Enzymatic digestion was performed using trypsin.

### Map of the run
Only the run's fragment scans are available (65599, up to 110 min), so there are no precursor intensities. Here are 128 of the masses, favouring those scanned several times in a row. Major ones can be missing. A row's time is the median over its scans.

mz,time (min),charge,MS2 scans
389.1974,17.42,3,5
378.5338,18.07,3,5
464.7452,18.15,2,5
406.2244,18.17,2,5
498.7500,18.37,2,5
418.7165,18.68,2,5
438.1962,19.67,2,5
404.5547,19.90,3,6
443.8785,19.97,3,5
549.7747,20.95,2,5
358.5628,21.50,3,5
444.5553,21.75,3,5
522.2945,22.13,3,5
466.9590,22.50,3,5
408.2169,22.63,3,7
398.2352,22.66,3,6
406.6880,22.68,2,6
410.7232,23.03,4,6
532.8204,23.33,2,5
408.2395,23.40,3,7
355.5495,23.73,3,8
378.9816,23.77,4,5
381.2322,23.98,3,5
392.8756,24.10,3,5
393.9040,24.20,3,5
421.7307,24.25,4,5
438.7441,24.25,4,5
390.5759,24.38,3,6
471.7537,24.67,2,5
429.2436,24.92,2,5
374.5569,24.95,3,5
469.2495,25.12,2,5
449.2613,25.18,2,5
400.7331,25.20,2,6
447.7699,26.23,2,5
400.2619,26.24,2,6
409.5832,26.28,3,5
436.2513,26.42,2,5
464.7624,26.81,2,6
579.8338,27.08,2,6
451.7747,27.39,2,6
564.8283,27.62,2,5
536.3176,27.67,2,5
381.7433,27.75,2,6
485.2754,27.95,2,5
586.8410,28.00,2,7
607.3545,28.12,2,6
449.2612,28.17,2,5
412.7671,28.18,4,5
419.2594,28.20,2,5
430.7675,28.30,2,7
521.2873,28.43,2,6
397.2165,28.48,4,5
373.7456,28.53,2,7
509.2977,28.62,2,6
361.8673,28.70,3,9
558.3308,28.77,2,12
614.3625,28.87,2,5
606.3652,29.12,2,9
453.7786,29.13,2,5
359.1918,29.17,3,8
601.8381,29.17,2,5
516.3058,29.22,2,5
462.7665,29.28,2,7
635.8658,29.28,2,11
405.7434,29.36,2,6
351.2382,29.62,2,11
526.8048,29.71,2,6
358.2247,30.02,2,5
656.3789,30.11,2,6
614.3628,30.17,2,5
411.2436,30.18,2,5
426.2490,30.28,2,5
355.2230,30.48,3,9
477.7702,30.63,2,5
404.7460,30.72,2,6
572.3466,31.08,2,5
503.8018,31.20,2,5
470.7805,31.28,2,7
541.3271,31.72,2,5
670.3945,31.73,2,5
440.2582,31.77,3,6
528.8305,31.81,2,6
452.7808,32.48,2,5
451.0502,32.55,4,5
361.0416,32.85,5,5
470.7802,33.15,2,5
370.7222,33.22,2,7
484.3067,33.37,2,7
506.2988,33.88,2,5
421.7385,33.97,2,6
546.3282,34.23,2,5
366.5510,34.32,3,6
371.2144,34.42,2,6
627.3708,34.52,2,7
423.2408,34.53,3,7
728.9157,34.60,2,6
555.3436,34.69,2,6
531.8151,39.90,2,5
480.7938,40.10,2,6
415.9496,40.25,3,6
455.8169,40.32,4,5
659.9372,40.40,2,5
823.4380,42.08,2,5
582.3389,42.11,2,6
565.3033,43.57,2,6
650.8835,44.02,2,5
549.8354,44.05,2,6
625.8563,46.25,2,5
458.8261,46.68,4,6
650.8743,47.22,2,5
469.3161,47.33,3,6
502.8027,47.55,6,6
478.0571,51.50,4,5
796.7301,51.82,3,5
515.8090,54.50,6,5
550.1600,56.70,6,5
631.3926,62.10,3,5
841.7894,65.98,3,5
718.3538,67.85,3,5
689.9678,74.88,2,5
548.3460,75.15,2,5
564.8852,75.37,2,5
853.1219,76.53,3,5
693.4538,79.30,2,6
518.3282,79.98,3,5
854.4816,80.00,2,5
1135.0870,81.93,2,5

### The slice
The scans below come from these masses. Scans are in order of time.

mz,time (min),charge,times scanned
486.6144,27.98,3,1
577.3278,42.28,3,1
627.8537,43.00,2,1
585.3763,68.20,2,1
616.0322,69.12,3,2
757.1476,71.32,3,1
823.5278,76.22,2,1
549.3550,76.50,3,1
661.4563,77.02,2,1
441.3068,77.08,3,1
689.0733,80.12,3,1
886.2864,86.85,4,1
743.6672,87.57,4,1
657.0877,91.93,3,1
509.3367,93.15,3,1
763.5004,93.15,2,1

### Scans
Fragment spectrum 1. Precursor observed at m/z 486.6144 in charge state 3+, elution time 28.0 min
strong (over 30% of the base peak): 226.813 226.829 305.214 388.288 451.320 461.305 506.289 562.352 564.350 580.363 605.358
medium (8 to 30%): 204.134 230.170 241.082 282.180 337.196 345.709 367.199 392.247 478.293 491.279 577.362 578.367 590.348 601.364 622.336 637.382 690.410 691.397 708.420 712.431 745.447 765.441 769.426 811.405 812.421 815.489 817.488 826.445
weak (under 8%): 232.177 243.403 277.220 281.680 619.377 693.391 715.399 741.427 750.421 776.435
Proposed peptides: {"MK(tmtpro)EGQEK(tmtpro)": "99%"}
Peak assignments: y1 451.320, y2 580.363, y3 708.420, y4 765.441, b2 564.350, b3 693.391, b4 750.421, y2-H2O 562.352, y2-H2O++ 281.680, y3-H2O 690.410, y3-NH3 691.397, y3-H2O++ 345.709, b4-NH3++ 367.199, internal-K(tmtpro)EG-H2O 601.364, internal-K(tmtpro)EG 619.377, intact tag 305.214

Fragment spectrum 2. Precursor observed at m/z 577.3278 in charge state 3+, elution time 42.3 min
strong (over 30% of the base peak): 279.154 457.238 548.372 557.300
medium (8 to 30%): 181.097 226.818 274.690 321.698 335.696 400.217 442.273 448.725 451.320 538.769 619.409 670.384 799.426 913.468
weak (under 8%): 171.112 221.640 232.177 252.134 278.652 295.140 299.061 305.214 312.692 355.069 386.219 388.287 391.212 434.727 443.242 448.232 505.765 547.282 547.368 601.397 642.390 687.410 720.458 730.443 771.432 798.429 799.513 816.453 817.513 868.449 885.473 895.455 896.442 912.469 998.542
Proposed peptides: {"(tmtpro)-HDLENPTAPK(tmtpro)": "99%"}
Peak assignments: y1 451.320, y2 548.372, y2++ 274.690, y3 619.409, y4 720.458, y5 817.513, b1 442.273, b1++ 221.640, b2 557.300, b2++ 279.154, b3 670.384, b3++ 335.696, b4 799.426, b4++ 400.217, b5 913.468, b5++ 457.238, b6++ 505.765, y3-H2O 601.397, b4-H2O++ 391.212, b5-H2O 895.455, b5-NH3 896.442, b5-H2O++ 448.232, b5-NH3++ 448.725, b7-H2O++ 547.282, a3 642.390, a4 771.432, a5 885.473, intact tag 305.214

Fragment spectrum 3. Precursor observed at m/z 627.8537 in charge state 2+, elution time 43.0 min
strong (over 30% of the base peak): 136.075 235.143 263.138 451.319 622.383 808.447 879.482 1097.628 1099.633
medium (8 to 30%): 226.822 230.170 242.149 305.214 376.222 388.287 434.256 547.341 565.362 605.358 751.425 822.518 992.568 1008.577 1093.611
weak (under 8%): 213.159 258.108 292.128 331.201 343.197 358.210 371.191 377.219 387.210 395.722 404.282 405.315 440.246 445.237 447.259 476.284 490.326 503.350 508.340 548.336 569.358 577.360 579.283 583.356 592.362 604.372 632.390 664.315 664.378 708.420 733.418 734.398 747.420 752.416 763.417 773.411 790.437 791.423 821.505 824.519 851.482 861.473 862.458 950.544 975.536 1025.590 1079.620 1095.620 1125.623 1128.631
Proposed peptides: {"YVLAGEGNK(tmtpro)": "99%"}
Peak assignments: y1 451.319, y2 565.362, y3 622.383, y4 751.425, y5 808.447, y6 879.482, y6++ 440.246, y7 992.568, b2 263.138, b3 376.222, b4 447.259, y2-NH3 548.336, y3-H2O 604.372, y3-NH3 605.358, y4-H2O 733.418, y4-NH3 734.398, y5-H2O 790.437, y5-NH3 791.423, y5-H2O++ 395.722, y6-H2O 861.473, y6-NH3 862.458, y7-NH3 975.536, b3-H2O 358.210, a2 235.143, internal-VL 213.159, internal-LAG 242.149, internal-AGE 258.108, internal-LAGE 371.191, imm(Y) 136.075, intact tag 305.214

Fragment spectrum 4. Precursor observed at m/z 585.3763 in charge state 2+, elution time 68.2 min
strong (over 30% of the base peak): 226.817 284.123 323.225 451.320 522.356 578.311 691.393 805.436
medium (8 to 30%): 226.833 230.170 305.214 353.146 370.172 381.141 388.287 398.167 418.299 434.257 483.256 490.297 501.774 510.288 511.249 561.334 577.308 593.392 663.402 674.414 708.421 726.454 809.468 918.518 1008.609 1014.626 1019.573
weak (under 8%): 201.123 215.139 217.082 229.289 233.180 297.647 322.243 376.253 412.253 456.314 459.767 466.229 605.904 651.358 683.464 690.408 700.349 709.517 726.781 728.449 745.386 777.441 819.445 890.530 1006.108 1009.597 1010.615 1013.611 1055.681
Proposed peptides: unknown
Several fragments fit a peptide of similar m/z: (tmtpro)-ESGLNITPADNLTDAAK(tmtpro) (4+, m/z 585.32): y1 451.320, y2 522.356, b3 578.311, y3 593.392, b4 691.393, y4 708.421, b5 805.436, y5 809.468, b6 918.518, b7 1019.573

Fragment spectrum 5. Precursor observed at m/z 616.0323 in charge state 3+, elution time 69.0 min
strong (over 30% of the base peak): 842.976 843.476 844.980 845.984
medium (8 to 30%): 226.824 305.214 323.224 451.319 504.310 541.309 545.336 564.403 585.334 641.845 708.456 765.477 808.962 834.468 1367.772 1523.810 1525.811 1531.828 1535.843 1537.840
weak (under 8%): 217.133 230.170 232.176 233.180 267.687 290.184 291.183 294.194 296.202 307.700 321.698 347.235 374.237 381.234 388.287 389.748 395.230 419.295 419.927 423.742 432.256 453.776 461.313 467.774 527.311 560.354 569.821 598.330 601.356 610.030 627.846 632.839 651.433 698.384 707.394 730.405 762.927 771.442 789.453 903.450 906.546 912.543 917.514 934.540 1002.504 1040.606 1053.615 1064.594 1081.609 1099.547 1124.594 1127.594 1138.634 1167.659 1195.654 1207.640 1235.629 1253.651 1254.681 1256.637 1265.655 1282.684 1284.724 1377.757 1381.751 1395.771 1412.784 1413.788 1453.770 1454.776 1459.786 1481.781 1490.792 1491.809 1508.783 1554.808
Proposed peptides: {"(tmtpro)-RTPFGAFGGSLK(tmtpro)": "99%"}
Peak assignments: y1 451.319, y2 564.403, y3 651.433, y4 708.456, y5 765.477, y6 912.543, y8 1040.606, y10 1284.724, b1 461.313, b5++ 432.256, b6 934.540, b6++ 467.774, b7 1081.609, b7++ 541.309, b8 1138.634, b8++ 569.821, b9 1195.654, b9++ 598.330, b10 1282.684, b10++ 641.845, b11 1395.771, b11++ 698.384, y5-H2O++ 374.237, y9-H2O++ 585.334, y11-H2O 1367.772, b2-NH3 545.336, b3-NH3++ 321.698, b4-NH3 789.453, b4-NH3++ 395.230, b5-NH3++ 423.742, b6-NH3 917.514, b10-NH3 1265.655, b10-H2O++ 632.839, b11-H2O 1377.757, a6 906.546, a7 1053.615, a9 1167.659, a10 1254.681, p-H2O+++ 610.030, intact tag 305.214

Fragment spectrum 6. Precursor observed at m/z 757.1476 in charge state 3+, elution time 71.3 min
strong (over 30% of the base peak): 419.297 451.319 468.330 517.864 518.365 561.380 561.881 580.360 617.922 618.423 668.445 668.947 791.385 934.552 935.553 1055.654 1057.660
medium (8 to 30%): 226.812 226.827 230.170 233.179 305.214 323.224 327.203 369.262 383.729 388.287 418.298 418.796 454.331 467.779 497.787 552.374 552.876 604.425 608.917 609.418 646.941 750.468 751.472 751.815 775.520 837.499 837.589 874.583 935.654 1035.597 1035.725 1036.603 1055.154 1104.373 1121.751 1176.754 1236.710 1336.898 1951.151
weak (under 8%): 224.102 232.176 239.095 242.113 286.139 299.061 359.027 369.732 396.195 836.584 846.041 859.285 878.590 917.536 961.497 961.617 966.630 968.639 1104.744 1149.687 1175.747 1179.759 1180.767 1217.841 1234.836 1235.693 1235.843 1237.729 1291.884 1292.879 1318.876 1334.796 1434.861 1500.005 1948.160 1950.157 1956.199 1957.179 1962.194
Proposed peptides: {"(tmtpro)-K(tmtpro)VVVSLTPSGLEK(tmtpro)": "99%"}
Peak assignments: y1 451.319, y2 580.360, y4 750.468, y5 837.499, y6 934.552, y6++ 467.779, y7 1035.597, b1++ 369.262, b2 836.584, b2++ 418.796, b3 935.654, b3++ 468.330, b4++ 517.864, b5 1121.751, b5++ 561.380, b6 1234.836, b6++ 617.922, b7++ 668.445, b5-H2O++ 552.374, b6-H2O++ 608.917, p-NH3+++ 751.472, internal-PSG-H2O 224.102, internal-PSG 242.113, internal-TPS 286.139, intact tag 305.214, b4++ 13C 518.365, b5++ 13C 561.881, b6-H2O++ 13C 609.418, b6++ 13C 618.423, y6 13C 935.553, y7 13C 1036.603

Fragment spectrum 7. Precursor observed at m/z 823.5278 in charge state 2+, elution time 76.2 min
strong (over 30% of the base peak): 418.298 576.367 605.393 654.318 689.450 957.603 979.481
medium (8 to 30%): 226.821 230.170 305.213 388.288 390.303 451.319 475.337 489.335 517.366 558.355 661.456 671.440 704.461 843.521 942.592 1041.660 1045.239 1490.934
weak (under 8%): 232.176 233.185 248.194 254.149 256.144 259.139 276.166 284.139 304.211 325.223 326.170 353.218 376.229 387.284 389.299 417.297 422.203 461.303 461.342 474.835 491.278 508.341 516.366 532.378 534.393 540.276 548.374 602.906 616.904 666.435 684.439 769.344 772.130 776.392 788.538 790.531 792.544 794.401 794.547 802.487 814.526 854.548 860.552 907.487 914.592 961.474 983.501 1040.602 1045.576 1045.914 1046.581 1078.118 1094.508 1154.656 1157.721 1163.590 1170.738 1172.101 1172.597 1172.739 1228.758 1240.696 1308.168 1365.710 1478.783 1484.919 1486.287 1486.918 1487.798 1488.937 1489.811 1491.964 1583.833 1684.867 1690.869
Proposed peptides: {"(tmtpro)-LASLPGVVPGK(tmtpro)": "99%"}
Peak assignments: y1 451.319, y2 508.341, y3 605.393, y4 704.461, y6 860.552, y7 957.603, y9 1157.721, y10 1228.758, b1 418.298, b2 489.335, b3 576.367, b4 689.450, b6 843.521, b7 942.592, b8 1041.660, b3-H2O 558.355, b4-H2O 671.440, a1 390.303, a2 461.342, a3 548.374, a4 661.456, a7 914.592, p-H2O++ 814.526, internal-PGV 254.149, internal-PGVV 353.218, intact tag 305.213
Apparently also in the isolation window: (tmtpro)-EGMATIYNENGEAVPVTVLR (3+, m/z 823.10): b2 491.278, y6 684.439, b5 794.401, y8 854.548, b6 907.487, y10 1040.602, y11 1154.656

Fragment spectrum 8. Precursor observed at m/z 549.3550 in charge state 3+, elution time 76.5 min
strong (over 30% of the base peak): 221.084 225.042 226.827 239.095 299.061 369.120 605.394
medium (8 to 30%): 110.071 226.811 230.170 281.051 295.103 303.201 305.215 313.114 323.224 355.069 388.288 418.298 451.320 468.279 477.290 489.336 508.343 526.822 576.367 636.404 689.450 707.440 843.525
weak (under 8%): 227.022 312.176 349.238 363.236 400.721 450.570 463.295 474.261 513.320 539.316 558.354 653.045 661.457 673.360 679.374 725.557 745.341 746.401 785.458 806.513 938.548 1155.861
Same neutral mass as scan 7, in a different charge state and at about the same time. Shared peaks include that scan's b1, b2, b3, b4, b6, y1, y2 and y3.
Proposed peptides: {"(tmtpro)-LASLPGVVPGK(tmtpro)": "99%"}
Peak assignments: y1 451.320, y2 508.343, y3 605.394, y3++ 303.201, b1 418.298, b2 489.336, b3 576.367, b4 689.450, b6 843.525, b3-H2O 558.354, a4 661.457, intact tag 305.215

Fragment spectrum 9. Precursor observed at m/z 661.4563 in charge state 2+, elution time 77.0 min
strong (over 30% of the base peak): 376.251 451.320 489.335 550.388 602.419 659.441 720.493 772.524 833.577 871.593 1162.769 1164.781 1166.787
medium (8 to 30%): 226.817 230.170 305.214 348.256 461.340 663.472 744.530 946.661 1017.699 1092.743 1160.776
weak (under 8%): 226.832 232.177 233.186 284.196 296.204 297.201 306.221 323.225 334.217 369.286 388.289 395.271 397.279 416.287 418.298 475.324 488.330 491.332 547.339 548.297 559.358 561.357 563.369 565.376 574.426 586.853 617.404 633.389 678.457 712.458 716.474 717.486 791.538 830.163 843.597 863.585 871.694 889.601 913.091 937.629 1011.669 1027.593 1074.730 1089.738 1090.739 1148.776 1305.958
Proposed peptides: {"(tmtpro)-AIIGLVK(tmtpro)": "98%"}
Peak assignments: y1 451.320, y2 550.388, y3 663.472, y4 720.493, y5 833.577, y6 946.661, b1 376.251, b2 489.335, b3 602.419, b4 659.441, b5 772.524, b6 871.593, a1 348.256, a2 461.340, a3 574.426, a5 744.530, a6 843.597, internal-IIG 284.196, internal-IIGL 397.279, intact tag 305.214

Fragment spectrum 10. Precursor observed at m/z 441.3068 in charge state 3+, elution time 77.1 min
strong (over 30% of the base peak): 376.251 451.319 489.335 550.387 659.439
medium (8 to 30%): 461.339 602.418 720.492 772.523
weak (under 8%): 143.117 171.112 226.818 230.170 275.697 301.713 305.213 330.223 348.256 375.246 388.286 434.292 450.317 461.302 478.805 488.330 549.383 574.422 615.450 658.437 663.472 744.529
The same neutral mass as scan 9, at another charge and at about the same time. Shared peaks include that scan's b2, b3, b4, b5, y1, y2, y3 and y4.
Proposed peptides: {"(tmtpro)-AIIGLVK(tmtpro)": "99%"}
Peak assignments: y1 451.319, y2 550.387, y2++ 275.697, y3 663.472, y4 720.492, b1 376.251, b2 489.335, b3 602.418, b4 659.439, b5 772.523, y1-NH3 434.292, a1 348.256, a2 461.339, a3 574.422, a5 744.529, internal-IG-CO 143.117, internal-IG 171.112, intact tag 305.213

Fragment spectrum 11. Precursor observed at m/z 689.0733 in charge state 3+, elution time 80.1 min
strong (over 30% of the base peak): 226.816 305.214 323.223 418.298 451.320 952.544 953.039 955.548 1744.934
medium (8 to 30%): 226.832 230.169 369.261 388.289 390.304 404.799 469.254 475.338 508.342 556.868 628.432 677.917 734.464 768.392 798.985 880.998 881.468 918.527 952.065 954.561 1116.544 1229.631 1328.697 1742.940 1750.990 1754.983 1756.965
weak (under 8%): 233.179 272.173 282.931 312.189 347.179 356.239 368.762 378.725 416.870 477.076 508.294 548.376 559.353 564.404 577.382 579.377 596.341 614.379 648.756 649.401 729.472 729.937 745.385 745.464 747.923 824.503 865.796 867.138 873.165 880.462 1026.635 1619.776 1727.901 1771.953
Proposed peptides: {"(tmtpro)-K(tmtpro)VLYGQGLEFFR": "95%"}
Peak assignments: y3 469.254, y6 768.392, y9 1116.544, y10 1229.631, y11 1328.697, b1++ 369.261, b3++ 475.338, b4++ 556.868, b6++ 649.401, b7++ 677.917, b8++ 734.464, b9++ 798.985, intact tag 305.214

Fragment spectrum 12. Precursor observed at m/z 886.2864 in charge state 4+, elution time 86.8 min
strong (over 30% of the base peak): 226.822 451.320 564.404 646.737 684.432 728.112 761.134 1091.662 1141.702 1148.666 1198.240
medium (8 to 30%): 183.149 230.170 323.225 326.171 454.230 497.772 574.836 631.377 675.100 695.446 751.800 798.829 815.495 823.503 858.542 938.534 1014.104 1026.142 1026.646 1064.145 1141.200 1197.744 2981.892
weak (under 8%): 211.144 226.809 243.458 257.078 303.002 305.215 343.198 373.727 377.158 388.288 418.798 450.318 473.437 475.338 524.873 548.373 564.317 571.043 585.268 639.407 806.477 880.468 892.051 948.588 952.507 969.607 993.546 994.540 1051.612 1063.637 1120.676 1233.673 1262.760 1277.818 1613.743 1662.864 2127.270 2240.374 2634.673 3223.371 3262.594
Proposed peptides: {"(tmtpro)-K(tmtpro)VLVNDK(tmtpro)GGNLMVLPLDQMLK(tmtpro)": "99%"}
Peak assignments: y1 451.320, y2 564.404, y3 695.446, y4 823.503, y5 938.534, y6 1051.612, y7 1148.666, y7++ 574.836, y8++ 631.377, b2++ 418.798, b3++ 475.338, b4++ 524.873, b6 1277.818, b6++ 639.407, b10++ 969.607, b10+++ 646.737, b11++ 1026.142, b11+++ 684.432, b12++ 1091.662, b12+++ 728.112, b13++ 1141.200, b13+++ 761.134, b14++ 1197.744, b14+++ 798.829, y4-NH3 806.477, internal-LP-CO 183.149, internal-LP 211.144, internal-PLD 326.171, internal-PLDQ 454.230, internal-PLDQM 585.268, intact tag 305.215, b11++ 13C 1026.646, b13++ 13C 1141.702, b14++ 13C 1198.240

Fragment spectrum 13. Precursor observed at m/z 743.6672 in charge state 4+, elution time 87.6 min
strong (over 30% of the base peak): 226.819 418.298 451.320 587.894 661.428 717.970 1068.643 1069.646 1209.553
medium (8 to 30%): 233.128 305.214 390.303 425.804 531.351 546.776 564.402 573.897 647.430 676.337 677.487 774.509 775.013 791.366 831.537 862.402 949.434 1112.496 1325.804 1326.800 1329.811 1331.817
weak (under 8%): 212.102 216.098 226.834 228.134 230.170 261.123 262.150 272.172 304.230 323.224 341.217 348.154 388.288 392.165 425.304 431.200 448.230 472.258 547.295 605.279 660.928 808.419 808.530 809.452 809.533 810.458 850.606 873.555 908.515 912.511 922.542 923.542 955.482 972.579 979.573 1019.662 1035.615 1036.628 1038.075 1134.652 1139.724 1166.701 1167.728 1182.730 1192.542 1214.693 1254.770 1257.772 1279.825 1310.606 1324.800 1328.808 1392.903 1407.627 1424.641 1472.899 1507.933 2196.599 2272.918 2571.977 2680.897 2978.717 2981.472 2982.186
Proposed peptides: {"(tmtpro)-LK(tmtpro)PGGIFLLNTPYSADEVWSR": "99%"}
Peak assignments: y2 262.150, y3 448.230, y4 547.295, y5 676.337, y6 791.366, y7 862.402, y8 949.434, y9 1112.496, y10 1209.553, y10++ 605.279, y11 1310.606, y12 1424.641, b1 418.298, b2 850.606, b2++ 425.804, b5++ 531.351, b6++ 587.894, b7++ 661.428, b8++ 717.970, b9++ 774.509, b10++ 831.537, y3-NH3 431.200, y12-NH3 1407.627, a1 390.303, internal-PGG 212.102, internal-NT 216.098, internal-LN 228.134, internal-PY-CO 233.128, internal-PY 261.123, internal-LLN 341.217, internal-PYS 348.154, internal-PGGIF 472.258, intact tag 305.214, b9++ 13C 775.013
Apparently also in the isolation window: (tmtpro)-LPYMLLK(tmtpro) (2+, m/z 743.47): y1 451.320, y2 564.402, y3 677.487, y4 808.530, b4 809.452, b5 922.542, b6 1035.615, y6 1068.643

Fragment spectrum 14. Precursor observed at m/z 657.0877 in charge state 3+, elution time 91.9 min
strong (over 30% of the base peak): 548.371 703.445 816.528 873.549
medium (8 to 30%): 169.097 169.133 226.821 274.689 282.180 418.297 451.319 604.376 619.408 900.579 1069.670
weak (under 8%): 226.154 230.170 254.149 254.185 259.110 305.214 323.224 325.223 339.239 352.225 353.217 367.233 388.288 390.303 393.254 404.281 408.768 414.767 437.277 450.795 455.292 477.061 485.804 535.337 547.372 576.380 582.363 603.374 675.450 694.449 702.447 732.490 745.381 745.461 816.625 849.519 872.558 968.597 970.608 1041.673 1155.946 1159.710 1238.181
Proposed peptides: {"(tmtpro)-LWVLGPVPALAPK(tmtpro)": "99%"}
Peak assignments: y1 451.319, y2 548.371, y2++ 274.689, y3 619.408, y4 732.490, y6 900.579, y6++ 450.795, b1 418.297, b2 604.376, b3 703.445, b4 816.528, b5 873.549, b6 970.608, b7 1069.670, a1 390.303, a2 576.380, a3 675.450, a7 1041.673, internal-PA 169.097, internal-GPV 254.149, internal-PAL 282.180, internal-PALA 353.217, internal-VLGP 367.233, intact tag 305.214

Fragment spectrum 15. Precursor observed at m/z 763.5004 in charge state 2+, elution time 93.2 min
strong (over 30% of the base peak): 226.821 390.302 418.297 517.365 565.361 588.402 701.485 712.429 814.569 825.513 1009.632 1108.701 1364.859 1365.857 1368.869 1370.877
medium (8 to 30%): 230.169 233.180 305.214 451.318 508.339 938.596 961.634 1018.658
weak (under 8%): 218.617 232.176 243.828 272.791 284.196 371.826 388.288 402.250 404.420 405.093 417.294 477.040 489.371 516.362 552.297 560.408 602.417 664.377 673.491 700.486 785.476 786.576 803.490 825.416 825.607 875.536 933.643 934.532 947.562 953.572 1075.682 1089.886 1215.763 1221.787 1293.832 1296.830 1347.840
Proposed peptides: {"(tmtpro)-IVALIFGGK(tmtpro)": "99%"}
Peak assignments: y1 451.318, y2 508.339, y3 565.361, y4 712.429, y5 825.513, y6 938.596, y7 1009.632, y8 1108.701, b1 418.297, b2 517.365, b3 588.402, b4 701.485, b5 814.569, b6 961.634, b7 1018.658, b8 1075.682, a1 390.302, a2 489.371, a3 560.408, a4 673.491, a5 786.576, a6 933.643, internal-VAL 284.196, intact tag 305.214

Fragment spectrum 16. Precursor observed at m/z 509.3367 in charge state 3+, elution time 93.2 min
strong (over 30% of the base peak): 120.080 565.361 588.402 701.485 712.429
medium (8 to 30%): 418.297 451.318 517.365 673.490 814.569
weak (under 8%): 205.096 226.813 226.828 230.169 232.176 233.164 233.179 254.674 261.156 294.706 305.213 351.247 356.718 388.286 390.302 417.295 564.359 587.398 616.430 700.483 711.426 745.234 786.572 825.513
The same neutral mass as scan 15, at another charge and at about the same time. Shared peaks include scan 15's b2, b3, b4, b5, y1, y3, y4 and y5.
Proposed peptides: {"(tmtpro)-IVALIFGGK(tmtpro)": "99%"}
Peak assignments: y1 451.318, y2++ 254.674, y3 565.361, y4 712.429, y4++ 356.718, y5 825.513, b1 418.297, b2 517.365, b3 588.402, b4 701.485, b5 814.569, a1 390.302, a4 673.490, a5 786.572, internal-FG 205.096, internal-IF-CO 233.164, internal-IF 261.156, imm(F) 120.080, intact tag 305.213

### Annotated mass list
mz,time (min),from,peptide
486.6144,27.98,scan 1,MK(tmtpro)EGQEK(tmtpro)
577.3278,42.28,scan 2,(tmtpro)-HDLENPTAPK(tmtpro)
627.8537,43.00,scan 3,YVLAGEGNK(tmtpro)
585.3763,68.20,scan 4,unknown
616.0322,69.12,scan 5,(tmtpro)-RTPFGAFGGSLK(tmtpro)
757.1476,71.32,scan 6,(tmtpro)-K(tmtpro)VVVSLTPSGLEK(tmtpro)
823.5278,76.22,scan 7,(tmtpro)-LASLPGVVPGK(tmtpro)
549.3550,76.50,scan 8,(tmtpro)-LASLPGVVPGK(tmtpro)
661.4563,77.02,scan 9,(tmtpro)-AIIGLVK(tmtpro)
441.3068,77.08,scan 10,(tmtpro)-AIIGLVK(tmtpro)
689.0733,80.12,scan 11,(tmtpro)-K(tmtpro)VLYGQGLEFFR
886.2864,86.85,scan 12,(tmtpro)-K(tmtpro)VLVNDK(tmtpro)GGNLMVLPLDQMLK(tmtpro)
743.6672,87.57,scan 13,(tmtpro)-LK(tmtpro)PGGIFLLNTPYSADEVWSR
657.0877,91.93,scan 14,(tmtpro)-LWVLGPVPALAPK(tmtpro)
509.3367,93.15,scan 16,(tmtpro)-IVALIFGGK(tmtpro)
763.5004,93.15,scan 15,(tmtpro)-IVALIFGGK(tmtpro)